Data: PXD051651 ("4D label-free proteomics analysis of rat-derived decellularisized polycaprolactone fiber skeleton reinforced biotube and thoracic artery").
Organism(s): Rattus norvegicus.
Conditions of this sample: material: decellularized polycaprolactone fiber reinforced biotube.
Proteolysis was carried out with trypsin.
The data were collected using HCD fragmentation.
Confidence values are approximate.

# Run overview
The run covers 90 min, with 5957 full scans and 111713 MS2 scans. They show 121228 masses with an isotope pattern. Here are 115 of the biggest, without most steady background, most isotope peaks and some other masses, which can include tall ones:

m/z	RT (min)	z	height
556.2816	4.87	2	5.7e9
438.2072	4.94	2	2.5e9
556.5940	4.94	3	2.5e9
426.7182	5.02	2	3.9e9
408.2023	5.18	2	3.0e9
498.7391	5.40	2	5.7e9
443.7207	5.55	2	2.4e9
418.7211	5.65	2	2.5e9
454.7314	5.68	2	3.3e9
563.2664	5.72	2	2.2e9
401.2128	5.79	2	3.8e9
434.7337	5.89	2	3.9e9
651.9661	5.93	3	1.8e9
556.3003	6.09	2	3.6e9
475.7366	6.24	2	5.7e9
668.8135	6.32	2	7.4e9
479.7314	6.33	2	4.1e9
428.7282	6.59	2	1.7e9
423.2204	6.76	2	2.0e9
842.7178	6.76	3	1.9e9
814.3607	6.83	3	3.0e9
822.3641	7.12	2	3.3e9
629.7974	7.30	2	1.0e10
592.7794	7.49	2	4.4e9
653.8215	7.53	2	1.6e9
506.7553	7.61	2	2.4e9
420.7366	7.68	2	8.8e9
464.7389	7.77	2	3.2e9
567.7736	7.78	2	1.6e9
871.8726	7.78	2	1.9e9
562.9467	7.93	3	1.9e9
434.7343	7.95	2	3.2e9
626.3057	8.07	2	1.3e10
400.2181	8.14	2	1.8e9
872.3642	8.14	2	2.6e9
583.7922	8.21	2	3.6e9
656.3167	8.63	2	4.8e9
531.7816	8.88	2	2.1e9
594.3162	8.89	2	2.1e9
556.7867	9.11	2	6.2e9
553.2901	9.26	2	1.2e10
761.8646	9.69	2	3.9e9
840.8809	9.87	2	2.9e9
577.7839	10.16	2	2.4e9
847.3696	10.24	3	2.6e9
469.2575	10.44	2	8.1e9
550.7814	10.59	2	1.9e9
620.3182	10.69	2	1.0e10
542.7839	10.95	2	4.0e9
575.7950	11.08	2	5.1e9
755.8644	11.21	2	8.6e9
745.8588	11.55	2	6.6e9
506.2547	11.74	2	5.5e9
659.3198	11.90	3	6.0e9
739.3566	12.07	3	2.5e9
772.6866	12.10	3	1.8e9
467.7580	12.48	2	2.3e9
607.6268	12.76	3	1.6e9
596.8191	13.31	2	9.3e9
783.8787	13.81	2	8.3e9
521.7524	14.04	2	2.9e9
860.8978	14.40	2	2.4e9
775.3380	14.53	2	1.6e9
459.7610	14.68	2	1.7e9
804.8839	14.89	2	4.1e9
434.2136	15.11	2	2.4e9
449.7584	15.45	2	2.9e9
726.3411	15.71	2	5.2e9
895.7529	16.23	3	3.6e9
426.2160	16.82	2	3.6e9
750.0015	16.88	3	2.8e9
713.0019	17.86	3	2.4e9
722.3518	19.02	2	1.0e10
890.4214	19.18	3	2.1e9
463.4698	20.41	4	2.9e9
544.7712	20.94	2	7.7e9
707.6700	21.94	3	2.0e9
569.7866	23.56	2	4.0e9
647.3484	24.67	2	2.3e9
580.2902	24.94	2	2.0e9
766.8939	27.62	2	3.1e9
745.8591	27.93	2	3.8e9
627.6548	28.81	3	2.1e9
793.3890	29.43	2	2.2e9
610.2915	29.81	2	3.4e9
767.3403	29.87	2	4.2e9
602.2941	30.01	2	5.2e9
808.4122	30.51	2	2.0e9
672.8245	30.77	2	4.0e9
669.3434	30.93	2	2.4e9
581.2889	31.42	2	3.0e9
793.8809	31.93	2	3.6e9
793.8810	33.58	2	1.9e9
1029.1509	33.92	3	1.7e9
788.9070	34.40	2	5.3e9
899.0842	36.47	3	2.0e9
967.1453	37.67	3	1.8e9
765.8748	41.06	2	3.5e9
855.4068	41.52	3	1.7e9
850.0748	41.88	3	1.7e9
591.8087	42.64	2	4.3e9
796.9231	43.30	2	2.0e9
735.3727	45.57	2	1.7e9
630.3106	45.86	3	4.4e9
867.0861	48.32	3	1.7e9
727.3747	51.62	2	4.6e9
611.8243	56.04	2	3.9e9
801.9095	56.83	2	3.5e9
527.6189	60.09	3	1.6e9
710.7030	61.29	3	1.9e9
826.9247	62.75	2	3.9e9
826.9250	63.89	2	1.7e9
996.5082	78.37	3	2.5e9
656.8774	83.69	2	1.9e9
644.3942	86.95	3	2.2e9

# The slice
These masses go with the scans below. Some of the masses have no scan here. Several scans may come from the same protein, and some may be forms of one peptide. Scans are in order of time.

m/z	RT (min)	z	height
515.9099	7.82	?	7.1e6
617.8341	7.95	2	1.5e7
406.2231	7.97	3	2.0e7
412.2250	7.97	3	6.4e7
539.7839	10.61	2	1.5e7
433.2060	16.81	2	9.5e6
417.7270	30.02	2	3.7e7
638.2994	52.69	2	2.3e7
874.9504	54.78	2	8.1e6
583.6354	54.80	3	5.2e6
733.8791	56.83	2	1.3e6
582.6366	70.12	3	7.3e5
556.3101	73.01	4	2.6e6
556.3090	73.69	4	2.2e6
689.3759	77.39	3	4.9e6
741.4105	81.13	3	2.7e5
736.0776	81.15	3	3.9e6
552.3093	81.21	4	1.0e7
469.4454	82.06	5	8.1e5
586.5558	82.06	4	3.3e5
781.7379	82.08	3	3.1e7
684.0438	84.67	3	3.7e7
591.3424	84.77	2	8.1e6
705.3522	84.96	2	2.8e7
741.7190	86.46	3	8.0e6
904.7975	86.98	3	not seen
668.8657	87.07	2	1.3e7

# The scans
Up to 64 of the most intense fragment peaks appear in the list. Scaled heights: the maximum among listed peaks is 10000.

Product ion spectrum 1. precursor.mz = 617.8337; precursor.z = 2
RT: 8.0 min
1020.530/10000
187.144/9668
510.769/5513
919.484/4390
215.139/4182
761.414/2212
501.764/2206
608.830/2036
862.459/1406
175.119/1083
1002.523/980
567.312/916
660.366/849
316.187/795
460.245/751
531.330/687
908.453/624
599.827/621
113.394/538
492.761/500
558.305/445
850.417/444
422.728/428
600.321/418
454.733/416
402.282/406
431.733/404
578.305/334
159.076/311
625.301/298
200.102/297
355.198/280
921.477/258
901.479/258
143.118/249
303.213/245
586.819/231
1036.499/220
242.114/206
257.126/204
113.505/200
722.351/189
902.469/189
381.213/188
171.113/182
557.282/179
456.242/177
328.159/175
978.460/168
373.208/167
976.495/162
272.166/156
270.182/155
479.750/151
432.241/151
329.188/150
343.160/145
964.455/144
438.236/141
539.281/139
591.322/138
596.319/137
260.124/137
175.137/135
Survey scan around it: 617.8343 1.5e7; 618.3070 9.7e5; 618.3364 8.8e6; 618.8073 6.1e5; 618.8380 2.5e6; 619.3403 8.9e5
Annotated peaks: 175.119 y1 +R, 303.213 y2 +K, 402.282 y3 +V, 531.330 y4 +E, 660.366 y5 +E, 761.414 y6 +T, 381.213 y6^2, 862.459 y7 +T, 431.733 y7^2, 919.484 y8 +G, 460.245 y8^2, 1020.530 y9 +T, 510.769 y9^2, 567.312 y10^2 +L, 215.139 b2 +TL, 316.187 b3 +T, 373.208 b4 +G, 422.728 y7-H2O^2, 901.479 y8-H2O, 1002.523 y9-H2O, 501.764 y9-H2O^2, 558.305 y10-H2O^2, 355.198 b4-H2O, 456.242 b5-H2O, 187.144 a2, 608.830 precursor-H2O^2, 159.076 int(TG), 242.114 int(TGT-H2O), 260.124 int(TGT)
Sequences that fit:
- TLTGTTEEVKR	0.99

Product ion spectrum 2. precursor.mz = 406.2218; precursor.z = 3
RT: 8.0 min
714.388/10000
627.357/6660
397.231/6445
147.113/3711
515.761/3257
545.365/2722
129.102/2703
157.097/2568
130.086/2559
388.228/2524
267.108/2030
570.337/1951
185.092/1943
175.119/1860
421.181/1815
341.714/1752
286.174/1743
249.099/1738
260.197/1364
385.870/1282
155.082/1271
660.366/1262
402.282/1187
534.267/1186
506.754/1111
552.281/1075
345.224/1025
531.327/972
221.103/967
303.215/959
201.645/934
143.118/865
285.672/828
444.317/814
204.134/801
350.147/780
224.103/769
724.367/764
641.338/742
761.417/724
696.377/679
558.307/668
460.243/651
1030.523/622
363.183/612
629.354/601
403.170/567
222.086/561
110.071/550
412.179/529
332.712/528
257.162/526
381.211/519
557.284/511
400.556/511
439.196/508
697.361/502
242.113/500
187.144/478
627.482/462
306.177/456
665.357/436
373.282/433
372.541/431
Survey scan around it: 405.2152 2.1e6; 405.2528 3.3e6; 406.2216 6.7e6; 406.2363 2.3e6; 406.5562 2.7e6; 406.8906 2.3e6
Annotated peaks: 175.119 y1 +R, 303.215 y2 +K, 402.282 y3 +V, 201.645 y3^2, 531.327 y4 +E, 660.366 y5 +E, 761.417 y6 +T, 381.211 y6^2, 460.243 y8^2 +GT, 558.307 y10^2 +LT[Dehydrated], 372.541 y10^3, 257.162 y4-H2O^2, 187.144 a2
Sequences that fit:
- TLT[Dehydrated]GTTEEVKR	0.30
- T[Dehydrated]LTGTTEEVKR	0.05
Localization is not certain.

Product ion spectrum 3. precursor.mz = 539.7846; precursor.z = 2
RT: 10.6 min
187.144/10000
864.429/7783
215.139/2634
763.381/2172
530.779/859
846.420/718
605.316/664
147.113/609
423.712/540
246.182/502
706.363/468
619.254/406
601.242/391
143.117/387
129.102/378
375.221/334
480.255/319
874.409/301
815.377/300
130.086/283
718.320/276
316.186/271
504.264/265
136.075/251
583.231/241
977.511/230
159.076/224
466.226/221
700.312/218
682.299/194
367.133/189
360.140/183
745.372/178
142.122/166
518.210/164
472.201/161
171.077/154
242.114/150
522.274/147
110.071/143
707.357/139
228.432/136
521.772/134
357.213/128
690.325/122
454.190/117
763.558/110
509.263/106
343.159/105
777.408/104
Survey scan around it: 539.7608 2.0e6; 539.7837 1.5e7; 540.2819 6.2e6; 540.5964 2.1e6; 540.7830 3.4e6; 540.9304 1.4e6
Against scan 1, the neutral mass is about 156.10 Da lighter. The peaks in common include scan 1's b2 and b3. Moved by the same mass: that scan's y2 to 147.113 (y1 here), y3 to 246.182 (y2 here), y5 to 504.264 (y4 here), y6 to 605.316 (y5 here), y7 to 706.363 (y6 here).
Annotated peaks: 147.113 y1 +K, 246.182 y2 +V, 375.221 y3 +E, 504.264 y4 +E, 605.316 y5 +T, 706.363 y6 +T, 763.381 y7 +G, 864.429 y8 +T, 977.511 y9 +L, 215.139 b2 +TL, 316.186 b3 +T, 129.102 y1-H2O, 130.086 y1-NH3, 357.213 y3-H2O, 745.372 y7-H2O, 846.420 y8-H2O, 423.712 y8-H2O^2, 480.255 y9-H2O^2, 815.377 b8-H2O, 187.144 a2, 530.779 precursor-H2O^2, 159.076 int(TG), 360.140 int(TEE)
Sequences that fit:
- TLTGTTEEVK	0.99

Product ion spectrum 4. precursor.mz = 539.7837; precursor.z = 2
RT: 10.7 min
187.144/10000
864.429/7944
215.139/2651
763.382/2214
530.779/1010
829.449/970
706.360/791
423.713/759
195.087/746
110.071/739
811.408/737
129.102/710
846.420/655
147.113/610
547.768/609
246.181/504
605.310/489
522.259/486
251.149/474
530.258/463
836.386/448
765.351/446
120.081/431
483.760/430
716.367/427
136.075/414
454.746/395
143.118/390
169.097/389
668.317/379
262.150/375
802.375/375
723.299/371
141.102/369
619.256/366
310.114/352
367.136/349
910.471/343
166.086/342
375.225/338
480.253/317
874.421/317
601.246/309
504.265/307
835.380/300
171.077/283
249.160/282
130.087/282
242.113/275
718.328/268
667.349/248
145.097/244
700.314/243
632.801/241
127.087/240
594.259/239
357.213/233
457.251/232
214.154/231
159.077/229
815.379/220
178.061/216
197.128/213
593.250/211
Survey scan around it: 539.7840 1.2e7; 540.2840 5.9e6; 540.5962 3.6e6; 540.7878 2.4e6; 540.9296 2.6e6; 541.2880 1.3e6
Same precursor as scan 3 and at about the same time. Recurring here: that scan's y1, y2, y3, y4, y5, y6, y7 and y8.
Annotated peaks: 147.113 y1 +K, 246.181 y2 +V, 375.225 y3 +E, 504.265 y4 +E, 605.310 y5 +T, 706.360 y6 +T, 763.382 y7 +G, 864.429 y8 +T, 215.139 b2 +TL, 129.102 y1-H2O, 130.087 y1-NH3, 357.213 y3-H2O, 846.420 y8-H2O, 423.713 y8-H2O^2, 480.253 y9-H2O^2, 197.128 b2-H2O, 815.379 b8-H2O, 187.144 a2, 530.779 precursor-H2O^2, 159.077 int(TG)
Sequences that fit:
- TLTGTTEEVK	0.99

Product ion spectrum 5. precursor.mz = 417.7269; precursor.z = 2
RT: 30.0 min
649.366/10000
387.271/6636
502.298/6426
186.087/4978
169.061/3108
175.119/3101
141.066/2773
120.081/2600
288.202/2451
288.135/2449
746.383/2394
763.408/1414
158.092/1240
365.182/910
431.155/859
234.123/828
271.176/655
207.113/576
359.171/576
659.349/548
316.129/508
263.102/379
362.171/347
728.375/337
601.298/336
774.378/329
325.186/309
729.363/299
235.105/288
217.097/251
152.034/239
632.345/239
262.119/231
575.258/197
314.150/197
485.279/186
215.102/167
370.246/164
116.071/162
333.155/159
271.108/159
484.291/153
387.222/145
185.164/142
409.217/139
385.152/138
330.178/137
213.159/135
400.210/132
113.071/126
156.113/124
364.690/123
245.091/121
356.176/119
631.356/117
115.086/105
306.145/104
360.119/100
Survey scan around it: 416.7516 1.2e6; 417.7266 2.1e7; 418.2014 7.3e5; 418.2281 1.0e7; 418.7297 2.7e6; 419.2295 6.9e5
Annotated peaks: 175.119 y1 +R, 288.202 y2 +I, 387.271 y3 +V, 502.298 y4 +D, 649.366 y5 +F, 325.186 y5^2, 763.408 y6 +N, 186.087 b2 +AN, 333.155 b3 +F, 271.176 y2-NH3, 370.246 y3-NH3, 484.291 y4-H2O, 631.356 y5-H2O, 632.345 y5-NH3, 746.383 y6-NH3, 169.061 b2-NH3, 316.129 b3-NH3, 431.155 b4-NH3, 158.092 a2, 409.217 precursor-NH3^2, 185.164 int(VI-CO), 213.159 int(VI), 215.102 int(DV), 234.123 int(NF-CO), 262.119 int(NF), 263.102 int(FD), 362.171 int(FDV), 120.081 F immonium
Sequences that fit:
- ANFDVIR	0.99

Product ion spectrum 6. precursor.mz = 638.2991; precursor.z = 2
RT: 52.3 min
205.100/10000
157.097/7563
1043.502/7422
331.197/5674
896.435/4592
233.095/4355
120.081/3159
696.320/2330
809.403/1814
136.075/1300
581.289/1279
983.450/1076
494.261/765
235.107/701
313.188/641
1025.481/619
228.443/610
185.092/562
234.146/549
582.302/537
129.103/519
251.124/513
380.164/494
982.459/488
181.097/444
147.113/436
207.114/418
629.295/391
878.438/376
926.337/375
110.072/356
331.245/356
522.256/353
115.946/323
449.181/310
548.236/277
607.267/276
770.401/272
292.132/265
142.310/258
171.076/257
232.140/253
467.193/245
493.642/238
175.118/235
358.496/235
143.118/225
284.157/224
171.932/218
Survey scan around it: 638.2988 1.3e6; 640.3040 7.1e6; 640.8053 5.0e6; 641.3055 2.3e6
Annotated peaks: 147.113 y1 +K, 234.146 y2 +S, 331.197 y3 +P, 494.261 y4 +Y, 581.289 y5 +S, 696.320 y6 +D, 809.403 y7 +L, 896.435 y8 +S, 1043.502 y9 +F, 522.256 y9^2, 233.095 b2 +TM, 380.164 b3 +F, 467.193 b4 +S, 129.103 y1-H2O, 313.188 y3-H2O, 449.181 b4-H2O, 205.100 a2, 629.295 precursor-H2O^2, 157.097 int(PS-CO), 185.092 int(PS), 207.114 int(FS-CO), 235.107 int(FS), 120.081 F immonium, 136.075 Y immonium
Sequences that fit:
- TMFSLDSYPSK	0.99

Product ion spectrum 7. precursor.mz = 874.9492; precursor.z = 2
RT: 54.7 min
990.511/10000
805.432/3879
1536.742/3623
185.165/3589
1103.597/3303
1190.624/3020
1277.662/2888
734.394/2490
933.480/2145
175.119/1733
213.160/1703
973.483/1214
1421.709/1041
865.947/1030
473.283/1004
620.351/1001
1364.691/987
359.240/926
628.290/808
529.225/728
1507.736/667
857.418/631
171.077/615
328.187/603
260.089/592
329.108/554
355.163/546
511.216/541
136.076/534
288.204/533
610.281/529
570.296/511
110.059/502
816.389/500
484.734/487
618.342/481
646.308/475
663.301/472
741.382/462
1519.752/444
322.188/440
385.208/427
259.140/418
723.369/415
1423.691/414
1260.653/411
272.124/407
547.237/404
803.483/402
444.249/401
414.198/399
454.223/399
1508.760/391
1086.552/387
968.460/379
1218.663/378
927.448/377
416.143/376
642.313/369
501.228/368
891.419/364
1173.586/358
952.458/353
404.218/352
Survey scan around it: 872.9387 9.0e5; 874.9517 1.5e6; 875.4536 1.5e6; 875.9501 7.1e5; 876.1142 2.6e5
Annotated peaks: 175.119 y1 +R, 288.204 y2 +I, 359.240 y3 +A, 473.283 y4 +N, 620.351 y5 +F, 734.394 y6 +N, 805.432 y7 +A, 990.511 y9 +GQ, 1103.597 y10 +L, 1190.624 y11 +S, 1277.662 y12 +S, 1364.691 y13 +S, 1421.709 y14 +G, 1536.742 y15 +D, 213.160 b2 +LV, 328.187 b3 +D, 385.208 b4 +G, 646.308 b7 +SSS, 973.483 y9-NH3, 628.290 b7-H2O, 741.382 b8-H2O, 927.448 b10-NH3, 185.165 a2, 865.947 precursor-H2O^2, 260.089 int(DGS), 272.124 int(VDG)
Sequences that fit:
- LVDGSSSLGQANFNAIR	0.99

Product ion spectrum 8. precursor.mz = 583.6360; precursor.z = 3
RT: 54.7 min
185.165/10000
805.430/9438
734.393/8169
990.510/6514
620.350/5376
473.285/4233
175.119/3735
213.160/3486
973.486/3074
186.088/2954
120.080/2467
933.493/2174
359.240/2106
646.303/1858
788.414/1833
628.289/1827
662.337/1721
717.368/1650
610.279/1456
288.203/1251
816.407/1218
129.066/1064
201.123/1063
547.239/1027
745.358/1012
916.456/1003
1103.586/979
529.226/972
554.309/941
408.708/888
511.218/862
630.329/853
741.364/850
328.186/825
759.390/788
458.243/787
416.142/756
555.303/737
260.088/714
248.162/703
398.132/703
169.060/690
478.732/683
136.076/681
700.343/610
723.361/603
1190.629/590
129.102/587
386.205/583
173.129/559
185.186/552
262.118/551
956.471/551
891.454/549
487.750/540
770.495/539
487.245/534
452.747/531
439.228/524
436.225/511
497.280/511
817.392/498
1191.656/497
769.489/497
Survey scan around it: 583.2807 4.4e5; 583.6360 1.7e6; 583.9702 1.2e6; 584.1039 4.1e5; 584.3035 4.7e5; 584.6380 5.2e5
The same neutral mass as scan 7, at another charge and at about the same time. The peaks in common include that scan's y3, y4, y5, y6, y7, y9, y10 and y11.
Annotated peaks: 175.119 y1 +R, 288.203 y2 +I, 359.240 y3 +A, 473.285 y4 +N, 620.350 y5 +F, 734.393 y6 +N, 805.430 y7 +A, 933.493 y8 +Q, 990.510 y9 +G, 1103.586 y10 +L, 1190.629 y11 +S, 213.160 b2 +LV, 328.186 b3 +D, 646.303 b7, 759.390 b8 +L, 816.407 b9 +G, 717.368 y6-NH3, 916.456 y8-NH3, 973.486 y9-NH3, 487.245 y9-NH3^2, 630.329 y12-H2O^2, 628.289 b7-H2O, 185.165 a2, 788.414 a9, 173.129 int(SL-CO), 186.088 int(GQ), 201.123 int(SL), 260.088 int(DGS), 262.118 int(NF), 386.205 int(SLGQ), 120.080 F immonium, 487.750 y9-NH3^2 M+1
Sequences that fit:
- LVDGSSSLGQANFNAIR	0.99

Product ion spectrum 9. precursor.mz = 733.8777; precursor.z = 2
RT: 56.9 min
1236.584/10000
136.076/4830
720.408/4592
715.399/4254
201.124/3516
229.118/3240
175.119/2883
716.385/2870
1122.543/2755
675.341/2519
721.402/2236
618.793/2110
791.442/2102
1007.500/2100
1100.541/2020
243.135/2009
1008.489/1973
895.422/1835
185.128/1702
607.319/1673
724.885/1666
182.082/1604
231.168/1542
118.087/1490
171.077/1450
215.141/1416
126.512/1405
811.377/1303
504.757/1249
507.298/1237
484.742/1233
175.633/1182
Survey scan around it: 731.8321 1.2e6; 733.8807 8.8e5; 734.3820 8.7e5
Annotated peaks: 118.087 y1 +V, 231.168 y2 +L, 229.118 b2 +VE, 607.319 b5 +LQH, 720.408 b6 +I, 791.442 b7 +A, 1007.500 b9 +TD, 1122.543 b10 +D, 1236.584 b11 +N, 618.793 b11^2, 675.341 b12^2 +L, 201.124 a2, 185.128 int(IA), 215.141 int(EL-CO), 243.135 int(EL)
Sequences that fit:
- VELQHIATDDNLV	0.99

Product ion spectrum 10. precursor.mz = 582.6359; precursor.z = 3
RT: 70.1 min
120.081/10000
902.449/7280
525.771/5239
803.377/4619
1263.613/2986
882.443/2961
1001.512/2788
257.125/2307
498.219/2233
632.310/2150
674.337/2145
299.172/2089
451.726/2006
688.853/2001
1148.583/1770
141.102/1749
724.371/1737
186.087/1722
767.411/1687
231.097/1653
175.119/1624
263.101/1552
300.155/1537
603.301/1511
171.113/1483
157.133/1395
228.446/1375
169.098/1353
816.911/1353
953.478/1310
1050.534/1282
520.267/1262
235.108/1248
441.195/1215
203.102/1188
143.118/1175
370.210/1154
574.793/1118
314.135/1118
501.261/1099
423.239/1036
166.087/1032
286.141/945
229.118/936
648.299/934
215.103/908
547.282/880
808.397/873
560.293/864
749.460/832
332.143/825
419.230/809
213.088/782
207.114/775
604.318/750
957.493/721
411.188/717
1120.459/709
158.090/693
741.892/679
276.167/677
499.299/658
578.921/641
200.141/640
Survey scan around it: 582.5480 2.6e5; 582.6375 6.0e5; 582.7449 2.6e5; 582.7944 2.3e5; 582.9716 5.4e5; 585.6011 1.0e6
Annotated peaks: 175.119 y1 +R, 276.167 y2 +T, 423.239 y3 +F, 560.293 y4 +H, 674.337 y5 +N, 803.377 y6 +E, 902.449 y7 +V, 451.726 y7^2, 1001.512 y8 +V, 501.261 y8^2, 1148.583 y9 +F, 574.793 y9^2, 1263.613 y10 +D, 632.310 y10^2, 688.853 y11^2 +L, 724.371 y12^2 +A, 816.911 y14^2 +GQ, 171.113 b2 +IG, 299.172 b3 +Q, 370.210 b4 +A, 158.090 y1-NH3, 808.397 y14-NH3^2, 143.118 a2, 186.087 int(GQ), 229.118 int(LD), 235.108 int(DF-CO), 257.125 int(GQA), 263.101 int(DF), 300.155 int(ALD), 120.081 F immonium
Sequences that fit:
- IGQALDFVVENHFTR	0.99

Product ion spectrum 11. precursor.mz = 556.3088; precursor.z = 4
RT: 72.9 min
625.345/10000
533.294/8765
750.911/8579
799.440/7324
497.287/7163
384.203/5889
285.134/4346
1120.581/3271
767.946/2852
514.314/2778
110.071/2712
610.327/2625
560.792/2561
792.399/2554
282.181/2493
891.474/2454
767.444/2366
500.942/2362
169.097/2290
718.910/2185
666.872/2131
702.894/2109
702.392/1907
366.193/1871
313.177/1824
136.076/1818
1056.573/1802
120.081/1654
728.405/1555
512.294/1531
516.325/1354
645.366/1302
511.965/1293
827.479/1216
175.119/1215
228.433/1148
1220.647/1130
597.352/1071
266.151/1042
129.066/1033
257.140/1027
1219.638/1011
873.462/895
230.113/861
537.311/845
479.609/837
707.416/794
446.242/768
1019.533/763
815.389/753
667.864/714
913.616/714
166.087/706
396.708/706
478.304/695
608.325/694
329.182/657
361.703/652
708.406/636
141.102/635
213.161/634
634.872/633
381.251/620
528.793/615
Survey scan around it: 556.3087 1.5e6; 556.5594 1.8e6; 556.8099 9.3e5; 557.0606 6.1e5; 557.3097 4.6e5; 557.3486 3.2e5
Annotated peaks: 175.119 y1 +R, 516.325 y4 +VNK, 645.366 y5 +E, 792.399 y6 +M[Oxidation], 396.708 y6^2, 891.474 y7 +V, 446.242 y7^2, 1019.533 y8 +Q, 1120.581 y9 +T, 560.792 y9^2, 1219.638 y10 +V, 610.327 y10^2, 666.872 y11^2 +I, 702.392 y12^2 +A, 750.911 y13^2 +P, 500.942 y13^3, 799.440 y14^2 +P, 533.294 y14^3, 285.134 b2 +HF, 384.203 b3 +V, 497.287 b4 +L, 625.345 b5 +Q, 313.177 b5^2, 361.703 b6^2 +P, 728.405 y6-CH4SO, 827.479 y7-CH4SO, 1056.573 y9-CH4SO, 528.793 y9-CH4SO^2, 634.872 y11-CH4SO^2, 718.910 y13-CH4SO^2, 767.444 y14-CH4SO^2, 366.193 b3-H2O, 608.325 b5-NH3, 873.462 b8-NH3, 257.140 a2, 597.352 a5, 141.102 int(PA-CO), 169.097 int(PA), 213.161 int(VL), 230.113 int(TQ), 266.151 int(PPA), 282.181 int(PAI), 329.182 int(VTQ), 381.251 int(PAIV), 478.304 int(PPAIV), 110.071 H immonium, 120.081 F immonium, 702.894 y12^2 M+1, 767.946 y14-CH4SO^2 M+1, 1220.647 y10 M+1
Sequences that fit:
- HFVLQPPAIVTQVM[Oxidation]EVNKR	0.99

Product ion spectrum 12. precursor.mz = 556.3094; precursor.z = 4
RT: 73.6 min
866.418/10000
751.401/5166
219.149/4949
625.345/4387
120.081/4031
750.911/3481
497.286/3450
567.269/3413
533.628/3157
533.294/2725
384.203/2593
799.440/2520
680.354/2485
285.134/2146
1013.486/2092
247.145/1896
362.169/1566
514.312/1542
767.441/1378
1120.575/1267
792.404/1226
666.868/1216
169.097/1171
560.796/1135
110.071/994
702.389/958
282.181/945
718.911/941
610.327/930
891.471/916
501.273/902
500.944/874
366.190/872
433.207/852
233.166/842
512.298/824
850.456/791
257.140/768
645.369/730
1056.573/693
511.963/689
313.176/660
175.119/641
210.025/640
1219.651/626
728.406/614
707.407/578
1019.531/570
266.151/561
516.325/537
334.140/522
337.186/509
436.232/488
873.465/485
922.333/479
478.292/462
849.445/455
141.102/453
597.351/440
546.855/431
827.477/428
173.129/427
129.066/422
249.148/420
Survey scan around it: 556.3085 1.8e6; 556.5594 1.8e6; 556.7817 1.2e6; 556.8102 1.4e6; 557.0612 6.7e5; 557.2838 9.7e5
Same precursor as scan 11. The peaks in common include that scan's y10, y10^2, y11^2, y12^2, y13^2, y13^3, y14^2 and y14^3.
Annotated peaks: 175.119 y1 +R, 516.325 y4 +VNK, 645.369 y5 +E, 792.404 y6 +M[Oxidation], 891.471 y7 +V, 1019.531 y8 +Q, 1120.575 y9 +T, 560.796 y9^2, 1219.651 y10 +V, 610.327 y10^2, 666.868 y11^2 +I, 702.389 y12^2 +A, 750.911 y13^2 +P, 500.944 y13^3, 799.440 y14^2 +P, 533.294 y14^3, 285.134 b2 +HF, 384.203 b3 +V, 497.286 b4 +L, 249.148 b4^2, 625.345 b5 +Q, 313.176 b5^2, 728.406 y6-CH4SO, 827.477 y7-CH4SO, 1056.573 y9-CH4SO, 718.911 y13-CH4SO^2, 767.441 y14-CH4SO^2, 366.190 b3-H2O, 873.465 b8-NH3, 257.140 a2, 597.351 a5, 141.102 int(PA-CO), 169.097 int(PA), 266.151 int(PPA), 282.181 int(PAI), 110.071 H immonium, 120.081 F immonium, 533.628 y14^3 M+1
Sequences that fit:
- HFVLQPPAIVTQVM[Oxidation]EVNKR	0.99
Likely co-fragmented peptide: VFDAIMNFR, charge 2, m/z 556.78; its peaks: 247.145 b2, 362.169 b3, 433.207 b4, 436.232 y3, 567.269 y4, 680.354 y5, 866.418 y7, 1013.486 y8

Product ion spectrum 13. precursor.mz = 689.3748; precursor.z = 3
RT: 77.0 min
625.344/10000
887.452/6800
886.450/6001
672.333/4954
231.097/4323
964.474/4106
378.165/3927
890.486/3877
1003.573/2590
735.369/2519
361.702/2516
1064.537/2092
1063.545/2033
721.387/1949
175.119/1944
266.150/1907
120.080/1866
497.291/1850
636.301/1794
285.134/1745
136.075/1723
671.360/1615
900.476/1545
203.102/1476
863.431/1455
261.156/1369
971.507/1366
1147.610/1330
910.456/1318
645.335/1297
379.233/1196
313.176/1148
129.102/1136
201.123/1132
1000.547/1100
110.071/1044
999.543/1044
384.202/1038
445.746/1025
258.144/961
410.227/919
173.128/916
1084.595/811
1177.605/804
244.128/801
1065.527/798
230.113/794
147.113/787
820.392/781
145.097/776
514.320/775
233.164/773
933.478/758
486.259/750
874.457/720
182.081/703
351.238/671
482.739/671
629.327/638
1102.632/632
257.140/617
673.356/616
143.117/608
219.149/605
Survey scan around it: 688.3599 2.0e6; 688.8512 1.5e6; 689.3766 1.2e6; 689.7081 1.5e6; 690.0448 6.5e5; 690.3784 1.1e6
Relative to scan 11, this peptide measures about 156.10 Da lighter. Shared peaks include that scan's b2, b3, b4, b5, b5^2 and b6^2. Shifted by that mass, divided by the ion's charge: that scan's y6 to 636.301 (y5 here), y7 to 735.369 (y6 here), y8 to 863.431 (y7 here), y9 to 964.474 (y8 here), y9^2 to 482.739 (y8^2 here).
Annotated peaks: 147.113 y1 +K, 261.156 y2 +N, 636.301 y5 +M[Oxidation]EV, 735.369 y6 +V, 863.431 y7 +Q, 964.474 y8 +T, 482.739 y8^2, 1063.545 y9 +V, 721.387 y13^2, 285.134 b2 +HF, 384.202 b3 +V, 497.291 b4 +L, 625.344 b5 +Q, 313.176 b5^2, 361.702 b6^2 +P, 410.227 b7^2 +P, 890.486 b8 +A, 445.746 b8^2, 1003.573 b9 +I, 1102.632 b10 +V, 129.102 y1-H2O, 244.128 y2-NH3, 900.476 y8-CH4SO, 999.543 y9-CH4SO, 257.140 a2, 173.128 int(VT-CO), 201.123 int(VT), 230.113 int(TQ), 266.150 int(PPA), 379.233 int(PPAI), 110.071 H immonium, 120.080 F immonium, 1000.547 y9-CH4SO M+1
Sequences that fit:
- HFVLQPPAIVTQVM[Oxidation]EVNK	0.99

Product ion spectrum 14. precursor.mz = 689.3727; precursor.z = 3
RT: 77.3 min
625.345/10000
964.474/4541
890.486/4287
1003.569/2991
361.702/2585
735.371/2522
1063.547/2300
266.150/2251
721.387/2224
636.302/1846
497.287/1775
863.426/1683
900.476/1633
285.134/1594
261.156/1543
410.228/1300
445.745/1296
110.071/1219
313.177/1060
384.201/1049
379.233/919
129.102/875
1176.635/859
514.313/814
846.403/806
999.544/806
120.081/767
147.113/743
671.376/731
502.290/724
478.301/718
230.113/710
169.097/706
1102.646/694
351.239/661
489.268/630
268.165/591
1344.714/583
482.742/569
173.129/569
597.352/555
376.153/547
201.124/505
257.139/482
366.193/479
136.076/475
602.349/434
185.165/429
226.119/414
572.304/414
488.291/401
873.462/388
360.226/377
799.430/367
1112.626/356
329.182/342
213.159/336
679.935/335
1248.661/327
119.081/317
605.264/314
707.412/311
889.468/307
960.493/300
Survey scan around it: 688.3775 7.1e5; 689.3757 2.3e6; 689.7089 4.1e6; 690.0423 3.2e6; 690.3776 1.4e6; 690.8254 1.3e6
Same precursor as scan 13 and at about the same time. The peaks in common include scan 13's y2, y5, y6, y7, y8, y8^2, y9 and y13^2.
Annotated peaks: 147.113 y1 +K, 261.156 y2 +N, 360.226 y3 +V, 489.268 y4 +E, 636.302 y5 +M[Oxidation], 735.371 y6 +V, 863.426 y7 +Q, 964.474 y8 +T, 482.742 y8^2, 1063.547 y9 +V, 1176.635 y10 +I, 1344.714 y12 +PA, 721.387 y13^2 +P, 285.134 b2 +HF, 384.201 b3 +V, 497.287 b4 +L, 625.345 b5 +Q, 313.177 b5^2, 361.702 b6^2 +P, 410.228 b7^2 +P, 890.486 b8 +A, 445.745 b8^2, 1003.569 b9 +I, 502.290 b9^2, 1102.646 b10 +V, 602.349 b11^2 +T, 960.493 b17^2, 129.102 y1-H2O, 572.304 y5-CH4SO, 671.376 y6-CH4SO, 799.430 y7-CH4SO, 846.403 y7-NH3, 900.476 y8-CH4SO, 999.544 y9-CH4SO, 1112.626 y10-CH4SO, 366.193 b3-H2O, 873.462 b8-NH3, 257.139 a2, 597.352 a5, 169.097 int(PA), 173.129 int(VT-CO), 185.165 int(VL-CO), 201.124 int(VT), 213.159 int(VL), 226.119 int(QP), 230.113 int(TQ), 266.150 int(PPA), 329.182 int(VTQ), 376.153 int(VM[Oxidation]E), 379.233 int(PPAI), 478.301 int(PPAIV), 110.071 H immonium, 120.081 F immonium
Sequences that fit:
- HFVLQPPAIVTQVM[Oxidation]EVNK	0.99

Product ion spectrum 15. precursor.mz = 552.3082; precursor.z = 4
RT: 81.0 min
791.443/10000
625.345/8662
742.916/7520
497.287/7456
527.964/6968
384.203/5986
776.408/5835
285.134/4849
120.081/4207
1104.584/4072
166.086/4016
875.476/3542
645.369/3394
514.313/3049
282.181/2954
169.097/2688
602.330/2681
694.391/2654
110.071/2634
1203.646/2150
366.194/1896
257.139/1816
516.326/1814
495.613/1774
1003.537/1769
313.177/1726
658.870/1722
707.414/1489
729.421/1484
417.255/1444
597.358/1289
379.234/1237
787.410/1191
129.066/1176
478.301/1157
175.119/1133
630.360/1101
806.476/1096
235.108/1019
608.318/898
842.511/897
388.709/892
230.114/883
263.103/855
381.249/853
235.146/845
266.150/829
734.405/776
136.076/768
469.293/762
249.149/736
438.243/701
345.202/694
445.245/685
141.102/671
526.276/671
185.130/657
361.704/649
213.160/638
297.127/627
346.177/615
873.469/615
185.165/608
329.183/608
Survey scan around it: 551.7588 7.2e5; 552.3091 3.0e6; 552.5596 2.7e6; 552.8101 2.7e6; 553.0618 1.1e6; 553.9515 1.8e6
Compared with scan 11, the neutral mass is about 16.00 Da lighter. Recurring here: that scan's b3, b4, b5, b5^2, b6^2, y1, y4 and y5. Moved by the same mass, divided by the ion's charge: scan 11's y6 to 776.408, y6^2 to 388.709, y7 to 875.476, y7^2 to 438.243, y8 to 1003.537.
Annotated peaks: 175.119 y1 +R, 417.255 y3 +NK, 516.326 y4 +V, 645.369 y5 +E, 776.408 y6 +M, 388.709 y6^2, 875.476 y7 +V, 438.243 y7^2, 1003.537 y8 +Q, 1104.584 y9 +T, 1203.646 y10 +V, 602.330 y10^2, 658.870 y11^2 +I, 694.391 y12^2 +A, 742.916 y13^2 +P, 495.613 y13^3, 791.443 y14^2 +P, 527.964 y14^3, 285.134 b2 +HF, 384.203 b3 +V, 497.287 b4 +L, 249.149 b4^2, 625.345 b5 +Q, 313.177 b5^2, 361.704 b6^2 +P, 734.405 y13-NH3^2, 366.194 b3-H2O, 608.318 b5-NH3, 873.469 b8-NH3, 257.139 a2, 469.293 a4, 141.102 int(PA-CO), 169.097 int(PA), 185.130 int(AI), 185.165 int(VL-CO), 213.160 int(VL), 230.114 int(TQ), 266.150 int(PPA), 282.181 int(PAI), 329.183 int(VTQ), 379.234 int(PPAI), 381.249 int(PAIV), 478.301 int(PPAIV), 110.071 H immonium, 120.081 F immonium
Sequences that fit:
- HFVLQPPAIVTQVMEVNKR	0.99

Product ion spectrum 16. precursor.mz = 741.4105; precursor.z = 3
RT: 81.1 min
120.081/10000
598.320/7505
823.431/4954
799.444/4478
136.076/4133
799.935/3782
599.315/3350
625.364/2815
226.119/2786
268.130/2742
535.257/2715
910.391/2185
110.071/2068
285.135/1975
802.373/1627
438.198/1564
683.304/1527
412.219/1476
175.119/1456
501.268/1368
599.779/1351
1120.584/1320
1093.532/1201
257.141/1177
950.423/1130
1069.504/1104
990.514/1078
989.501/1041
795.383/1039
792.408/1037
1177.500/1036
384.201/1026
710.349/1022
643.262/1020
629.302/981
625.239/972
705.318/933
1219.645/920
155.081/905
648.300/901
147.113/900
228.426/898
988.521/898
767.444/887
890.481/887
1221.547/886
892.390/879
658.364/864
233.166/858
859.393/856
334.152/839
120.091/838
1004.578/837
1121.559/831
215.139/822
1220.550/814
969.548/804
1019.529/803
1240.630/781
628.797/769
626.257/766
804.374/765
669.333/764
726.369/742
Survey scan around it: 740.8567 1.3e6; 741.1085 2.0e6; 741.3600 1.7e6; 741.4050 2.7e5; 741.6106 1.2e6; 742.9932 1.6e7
Same neutral mass as scan 12, at another charge, but 8 min later. The peaks in common include that scan's b2, b3, y1, y6, y8, y9, y10 and y14^2.
Annotated peaks: 175.119 y1 +R, 792.408 y6, 1019.529 y8 +QV, 1120.584 y9 +T, 1219.645 y10 +V, 799.444 y14^2, 969.548 y17^2 +VLQ, 285.135 b2 +HF, 384.201 b3 +V, 890.481 b8, 501.268 y8-H2O^2, 658.364 y11-NH3^2, 767.444 y14-CH4SO^2, 257.141 a2, 110.071 H immonium, 120.081 F immonium
Sequences that fit:
- HFVLQPPAIVTQVM[Oxidation]EVNKR	0.99

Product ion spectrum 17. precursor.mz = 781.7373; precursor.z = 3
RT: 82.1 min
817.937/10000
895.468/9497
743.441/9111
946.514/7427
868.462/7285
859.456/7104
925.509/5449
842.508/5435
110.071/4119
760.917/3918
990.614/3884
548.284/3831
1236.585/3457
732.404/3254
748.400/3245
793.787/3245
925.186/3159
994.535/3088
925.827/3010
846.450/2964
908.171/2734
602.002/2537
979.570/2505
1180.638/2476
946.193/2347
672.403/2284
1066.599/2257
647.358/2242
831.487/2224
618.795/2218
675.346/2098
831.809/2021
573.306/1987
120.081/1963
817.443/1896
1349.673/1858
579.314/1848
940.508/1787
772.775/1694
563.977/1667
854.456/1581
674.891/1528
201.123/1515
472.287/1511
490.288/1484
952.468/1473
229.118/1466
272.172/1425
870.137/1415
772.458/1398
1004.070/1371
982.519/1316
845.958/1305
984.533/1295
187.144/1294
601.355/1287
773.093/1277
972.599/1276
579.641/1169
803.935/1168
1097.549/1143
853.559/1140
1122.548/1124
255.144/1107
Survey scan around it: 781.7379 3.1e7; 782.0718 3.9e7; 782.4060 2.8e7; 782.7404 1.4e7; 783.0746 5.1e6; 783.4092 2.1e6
Against scan 9, this peptide measures about 876.45 Da heavier. The peaks in common include that scan's b2, b10, b11, b11^2 and b12^2. Shifted by that mass: that scan's y1 to 994.535 (y8 here).
Annotated peaks: 548.284 y4, 647.358 y5 +V, 748.400 y6 +T, 895.468 y7 +F, 994.535 y8 +V, 229.118 b2 +VE, 1122.548 b10, 1236.585 b11 +N, 618.795 b11^2, 1349.673 b12 +L, 675.346 b12^2, 201.123 a2, 110.071 H immonium, 120.081 F immonium
Sequences that fit:
- VELQHIATDDNLVFTVPEFR	0.90

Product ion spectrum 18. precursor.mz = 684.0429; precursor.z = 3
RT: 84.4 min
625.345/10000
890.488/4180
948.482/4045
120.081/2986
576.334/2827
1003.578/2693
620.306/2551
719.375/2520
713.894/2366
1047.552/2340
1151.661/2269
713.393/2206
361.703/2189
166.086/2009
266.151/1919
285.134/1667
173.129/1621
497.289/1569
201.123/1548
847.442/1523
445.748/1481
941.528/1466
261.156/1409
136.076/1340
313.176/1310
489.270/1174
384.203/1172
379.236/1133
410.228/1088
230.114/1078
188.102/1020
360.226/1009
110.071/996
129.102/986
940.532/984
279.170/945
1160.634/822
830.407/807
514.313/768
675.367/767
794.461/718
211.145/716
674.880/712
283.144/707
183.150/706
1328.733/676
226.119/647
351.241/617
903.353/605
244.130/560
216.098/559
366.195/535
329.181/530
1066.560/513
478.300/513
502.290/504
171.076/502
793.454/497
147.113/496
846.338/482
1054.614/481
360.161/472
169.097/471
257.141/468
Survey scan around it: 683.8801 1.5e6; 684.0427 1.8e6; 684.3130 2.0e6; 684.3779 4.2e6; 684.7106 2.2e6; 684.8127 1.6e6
Relative to scan 14, this peptide measures about 15.99 Da lighter. Shared peaks include scan 14's b8, b8^2, b9, b9^2, y1, y2, y3 and y4. Moved by the same mass: scan 14's y5 to 620.306, y6 to 719.375, y7 to 847.442, y8 to 948.482, y9 to 1047.552.
Annotated peaks: 147.113 y1 +K, 261.156 y2 +N, 360.226 y3 +V, 489.270 y4 +E, 620.306 y5 +M, 719.375 y6 +V, 847.442 y7 +Q, 948.482 y8 +T, 1047.552 y9 +V, 1160.634 y10 +I, 1328.733 y12 +PA, 713.393 y13^2 +P, 285.134 b2 +HF, 384.203 b3 +V, 497.289 b4 +L, 625.345 b5 +Q, 313.176 b5^2, 361.703 b6^2 +P, 410.228 b7^2 +P, 890.488 b8 +A, 445.748 b8^2, 1003.578 b9 +I, 502.290 b9^2, 129.102 y1-H2O, 244.130 y2-NH3, 830.407 y7-NH3, 366.195 b3-H2O, 257.141 a2, 169.097 int(PA), 173.129 int(VT-CO), 201.123 int(VT), 226.119 int(QP), 230.114 int(TQ), 266.151 int(PPA), 329.181 int(VTQ), 360.161 int(VME), 379.236 int(PPAI), 478.300 int(PPAIV), 110.071 H immonium, 120.081 F immonium, 713.894 y13^2 M+1
Sequences that fit:
- HFVLQPPAIVTQVMEVNK	0.99

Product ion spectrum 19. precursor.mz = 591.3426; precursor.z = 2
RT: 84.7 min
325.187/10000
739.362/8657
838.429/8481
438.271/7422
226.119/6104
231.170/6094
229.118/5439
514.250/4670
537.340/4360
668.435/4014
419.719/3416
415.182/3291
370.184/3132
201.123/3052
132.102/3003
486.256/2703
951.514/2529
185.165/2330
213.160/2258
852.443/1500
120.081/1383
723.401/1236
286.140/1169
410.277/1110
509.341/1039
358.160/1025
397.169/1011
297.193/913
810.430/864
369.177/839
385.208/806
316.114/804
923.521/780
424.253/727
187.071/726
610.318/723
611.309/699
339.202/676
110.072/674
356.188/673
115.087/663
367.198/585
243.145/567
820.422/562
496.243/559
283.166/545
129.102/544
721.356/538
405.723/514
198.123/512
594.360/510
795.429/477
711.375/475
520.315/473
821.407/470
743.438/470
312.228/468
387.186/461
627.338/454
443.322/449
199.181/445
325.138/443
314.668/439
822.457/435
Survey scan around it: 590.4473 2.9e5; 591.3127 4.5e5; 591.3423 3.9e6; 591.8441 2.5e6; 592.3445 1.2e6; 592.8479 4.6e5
Annotated peaks: 132.102 y1 +L, 231.170 y2 +V, 443.322 y4 +VL, 668.435 y6 +PQ, 229.118 b2 +VE, 358.160 b3 +E, 415.182 b4 +G, 514.250 b5 +V, 611.309 b6 +P, 739.362 b7 +Q, 838.429 b8 +V, 951.514 b9 +L, 213.160 y2-H2O, 397.169 b4-H2O, 496.243 b5-H2O, 721.356 b7-H2O, 820.422 b8-H2O, 821.407 b8-NH3, 201.123 a2, 387.186 a4, 486.256 a5, 810.430 a8, 923.521 a9, 187.071 int(EG), 198.123 int(PQ-CO), 226.119 int(PQ), 286.140 int(EGV), 312.228 int(VLV), 316.114 int(EEG), 325.187 int(VPQ), 424.253 int(VPQV), 438.271 int(PQVL), 537.340 int(PQVLV)
Sequences that fit:
- VEEGVPQVLVL	0.99

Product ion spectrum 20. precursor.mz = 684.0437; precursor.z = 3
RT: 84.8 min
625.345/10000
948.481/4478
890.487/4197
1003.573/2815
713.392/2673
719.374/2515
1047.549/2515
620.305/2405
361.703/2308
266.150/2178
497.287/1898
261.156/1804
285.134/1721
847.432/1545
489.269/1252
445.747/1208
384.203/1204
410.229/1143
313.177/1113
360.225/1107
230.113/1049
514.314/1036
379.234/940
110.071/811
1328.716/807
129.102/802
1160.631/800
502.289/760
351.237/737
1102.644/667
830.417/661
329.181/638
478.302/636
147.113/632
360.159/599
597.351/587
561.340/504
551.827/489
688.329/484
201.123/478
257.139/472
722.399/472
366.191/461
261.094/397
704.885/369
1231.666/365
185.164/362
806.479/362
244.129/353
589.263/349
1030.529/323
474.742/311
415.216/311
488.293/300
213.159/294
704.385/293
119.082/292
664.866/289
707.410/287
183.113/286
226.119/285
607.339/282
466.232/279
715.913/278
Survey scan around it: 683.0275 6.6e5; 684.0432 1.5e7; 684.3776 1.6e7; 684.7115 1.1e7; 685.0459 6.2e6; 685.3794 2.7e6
Same precursor as scan 18 and at about the same time. Recurring here: scan 18's y5, y6, y7, y8, y9, y10, y12 and y13^2.
Annotated peaks: 147.113 y1 +K, 261.156 y2 +N, 360.225 y3 +V, 489.269 y4 +E, 620.305 y5 +M, 719.374 y6 +V, 847.432 y7 +Q, 948.481 y8 +T, 474.742 y8^2, 1047.549 y9 +V, 1160.631 y10 +I, 1231.666 y11 +A, 1328.716 y12 +P, 664.866 y12^2, 713.392 y13^2 +P, 285.134 b2 +HF, 384.203 b3 +V, 497.287 b4 +L, 625.345 b5 +Q, 313.177 b5^2, 722.399 b6 +P, 361.703 b6^2, 410.229 b7^2 +P, 890.487 b8 +A, 445.747 b8^2, 1003.573 b9 +I, 502.289 b9^2, 1102.644 b10 +V, 551.827 b10^2, 715.913 b13^2 +TQV, 129.102 y1-H2O, 244.129 y2-NH3, 415.216 y7-H2O^2, 466.232 y8-NH3^2, 1030.529 y9-NH3, 704.885 y13-NH3^2, 366.191 b3-H2O, 607.339 b5-H2O, 704.385 b6-H2O, 257.139 a2, 597.351 a5, 183.113 int(VT-H2O), 185.164 int(VL-CO), 201.123 int(VT), 213.159 int(VL), 226.119 int(QP), 230.113 int(TQ), 266.150 int(PPA), 329.181 int(VTQ), 360.159 int(VME), 379.234 int(PPAI), 478.302 int(PPAIV), 110.071 H immonium
Sequences that fit:
- HFVLQPPAIVTQVMEVNK	0.99

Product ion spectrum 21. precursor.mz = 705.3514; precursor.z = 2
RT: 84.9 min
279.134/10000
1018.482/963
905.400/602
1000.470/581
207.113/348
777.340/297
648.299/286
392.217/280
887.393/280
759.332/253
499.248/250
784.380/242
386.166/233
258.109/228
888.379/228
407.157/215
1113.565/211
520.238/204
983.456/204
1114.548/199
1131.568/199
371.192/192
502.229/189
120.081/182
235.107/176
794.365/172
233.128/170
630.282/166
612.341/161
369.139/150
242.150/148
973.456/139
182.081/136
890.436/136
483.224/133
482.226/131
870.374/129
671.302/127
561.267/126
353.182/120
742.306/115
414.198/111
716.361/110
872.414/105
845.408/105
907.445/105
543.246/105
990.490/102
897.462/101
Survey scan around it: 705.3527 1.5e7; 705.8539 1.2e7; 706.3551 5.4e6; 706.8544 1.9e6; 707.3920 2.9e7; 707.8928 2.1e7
Annotated peaks: 182.081 y1 +Y, 279.134 y2 +P, 392.217 y3 +L, 235.107 b2 +SF, 407.157 b4 +GD, 520.238 b5 +L, 648.299 b6 +Q, 777.340 b7 +E, 905.400 b8 +Q, 1018.482 b9 +L, 1131.568 b10 +L, 502.229 b5-H2O, 630.282 b6-H2O, 759.332 b7-H2O, 887.393 b8-H2O, 888.379 b8-NH3, 1000.470 b9-H2O, 1113.565 b10-H2O, 1114.548 b10-NH3, 207.113 a2, 990.490 a9, 242.150 int(LQ), 258.109 int(QE), 353.182 int(LQE-H2O), 371.192 int(LQE), 386.166 int(QEQ), 414.198 int(GDLQ), 499.248 int(LQEQ), 120.081 F immonium
Sequences that fit:
- SFGDLQEQLLPY	0.99

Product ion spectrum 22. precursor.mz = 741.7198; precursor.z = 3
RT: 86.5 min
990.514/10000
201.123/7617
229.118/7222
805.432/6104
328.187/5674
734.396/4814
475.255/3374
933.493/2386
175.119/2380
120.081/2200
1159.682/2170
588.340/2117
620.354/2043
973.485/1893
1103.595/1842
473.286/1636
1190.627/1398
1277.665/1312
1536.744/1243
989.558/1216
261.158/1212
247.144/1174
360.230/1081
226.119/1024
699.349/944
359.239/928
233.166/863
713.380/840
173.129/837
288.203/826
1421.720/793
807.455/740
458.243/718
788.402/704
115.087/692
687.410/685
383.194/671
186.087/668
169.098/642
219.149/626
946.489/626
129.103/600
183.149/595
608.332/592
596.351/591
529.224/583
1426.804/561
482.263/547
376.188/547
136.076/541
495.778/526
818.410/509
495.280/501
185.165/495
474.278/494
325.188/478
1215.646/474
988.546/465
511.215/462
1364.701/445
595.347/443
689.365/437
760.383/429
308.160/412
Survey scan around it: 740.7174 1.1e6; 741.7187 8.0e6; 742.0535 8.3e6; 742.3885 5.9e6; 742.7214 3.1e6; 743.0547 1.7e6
Relative to scan 8, the neutral mass is about 474.25 Da heavier. The peaks in common include scan 8's y4, y5, y6, y7, y8, y9, y10 and y11. Moved by the same mass: scan 8's b2 to 687.410 (b6 here).
Annotated peaks: 175.119 y1 +R, 288.203 y2 +I, 359.239 y3 +A, 473.286 y4 +N, 620.354 y5 +F, 734.396 y6 +N, 805.432 y7 +A, 933.493 y8 +Q, 990.514 y9 +G, 1103.595 y10 +L, 1190.627 y11 +S, 1277.665 y12 +S, 1364.701 y13 +S, 1421.720 y14 +G, 1536.744 y15 +D, 818.410 y16^2 +V, 229.118 b2 +DI, 328.187 b3 +V, 475.255 b4 +F, 588.340 b5 +L, 687.410 b6 +V, 946.489 b9 +DGS, 788.402 y7-NH3, 973.485 y9-NH3, 201.123 a2, 186.087 int(GQ), 219.149 int(VF-CO), 233.166 int(FL-CO), 247.144 int(VF), 261.158 int(FL), 360.230 int(IVF), 120.081 F immonium
Sequences that fit:
- DIVFLVDGSSSLGQANFNAIR	0.99

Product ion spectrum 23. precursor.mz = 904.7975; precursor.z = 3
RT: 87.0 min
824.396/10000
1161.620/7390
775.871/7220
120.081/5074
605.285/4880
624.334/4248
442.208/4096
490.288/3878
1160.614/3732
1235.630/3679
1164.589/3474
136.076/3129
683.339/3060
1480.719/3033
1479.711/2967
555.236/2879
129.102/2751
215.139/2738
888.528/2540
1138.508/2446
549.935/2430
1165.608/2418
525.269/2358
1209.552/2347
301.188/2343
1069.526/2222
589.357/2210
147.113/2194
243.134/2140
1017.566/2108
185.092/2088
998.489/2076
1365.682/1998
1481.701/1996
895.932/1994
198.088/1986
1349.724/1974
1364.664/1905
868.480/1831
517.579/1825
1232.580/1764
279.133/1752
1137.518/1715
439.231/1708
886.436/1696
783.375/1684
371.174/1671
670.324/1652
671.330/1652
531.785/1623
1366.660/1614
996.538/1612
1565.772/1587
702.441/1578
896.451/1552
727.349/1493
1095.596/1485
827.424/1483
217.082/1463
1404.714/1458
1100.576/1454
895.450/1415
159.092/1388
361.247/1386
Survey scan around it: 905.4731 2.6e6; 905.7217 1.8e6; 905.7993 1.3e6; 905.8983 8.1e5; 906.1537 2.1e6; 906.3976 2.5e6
Annotated peaks: 555.236 y4, 683.339 y5 +K, 998.489 y8 +DTV, 1069.526 y9 +A, 1232.580 y10 +Y, 1235.630 y22^2, 243.134 b2 +LE, 868.480 b8, 996.538 b9 +Q, 1095.596 b10 +V, 1165.608 b11-NH3, 215.139 a2, 120.081 F immonium, 136.076 Y immonium
Sequences that fit:
- LEIGQDLVQVSVAQYADTVKPEFY	0.90

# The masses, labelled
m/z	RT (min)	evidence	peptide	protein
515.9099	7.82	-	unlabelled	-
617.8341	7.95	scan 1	TLTGTTEEVKR	a variant or close relative of Col6a3
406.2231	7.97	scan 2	TLT[Dehydrated]GTTEEVKR (only a guess)	a variant or close relative of Col6a3, if the peptide is right
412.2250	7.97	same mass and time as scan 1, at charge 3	TLTGTTEEVKR	a variant or close relative of Col6a3
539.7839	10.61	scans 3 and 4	TLTGTTEEVK	a variant or close relative of Col6a3
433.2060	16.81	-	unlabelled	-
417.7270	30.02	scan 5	ANFDVIR	Col6a3
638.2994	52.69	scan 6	TMFSLDSYPSK	Col6a3
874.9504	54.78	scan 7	LVDGSSSLGQANFNAIR	Col6a3
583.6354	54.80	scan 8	LVDGSSSLGQANFNAIR	Col6a3
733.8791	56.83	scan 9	VELQHIATDDNLV	Col6a3
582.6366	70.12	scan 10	IGQALDFVVENHFTR	Col6a3
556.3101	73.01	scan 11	HFVLQPPAIVTQVM[Oxidation]EVNKR	Col6a3
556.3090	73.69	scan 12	HFVLQPPAIVTQVM[Oxidation]EVNKR	Col6a3
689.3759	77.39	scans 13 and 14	HFVLQPPAIVTQVM[Oxidation]EVNK	Col6a3
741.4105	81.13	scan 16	HFVLQPPAIVTQVM[Oxidation]EVNKR	Col6a3
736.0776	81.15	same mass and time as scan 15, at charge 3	HFVLQPPAIVTQVMEVNKR	Col6a3
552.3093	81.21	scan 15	HFVLQPPAIVTQVMEVNKR	Col6a3
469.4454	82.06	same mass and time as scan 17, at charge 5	VELQHIATDDNLVFTVPEFR	Col6a3
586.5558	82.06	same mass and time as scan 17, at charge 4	VELQHIATDDNLVFTVPEFR	Col6a3
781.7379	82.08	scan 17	VELQHIATDDNLVFTVPEFR	Col6a3
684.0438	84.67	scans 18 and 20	HFVLQPPAIVTQVMEVNK	Col6a3
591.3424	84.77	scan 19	VEEGVPQVLVL	Col6a3
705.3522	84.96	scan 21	SFGDLQEQLLPY	Col6a3
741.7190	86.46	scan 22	DIVFLVDGSSSLGQANFNAIR	Col6a3
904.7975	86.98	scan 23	LEIGQDLVQVSVAQYADTVKPEFY	Col6a3
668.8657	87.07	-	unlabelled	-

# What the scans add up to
- Scans 1, 3, 4, 5, 6, 7, 8, 9, 10, 11, 12, 13, 14, 15, 16, 17, 18, 19, 20, 21, 22 and 23: 14 peptides of Collagen alpha-3(VI) chain (Col6a3, A0A8I6AHL9) or of its close relatives. Scan 2 may belong here too.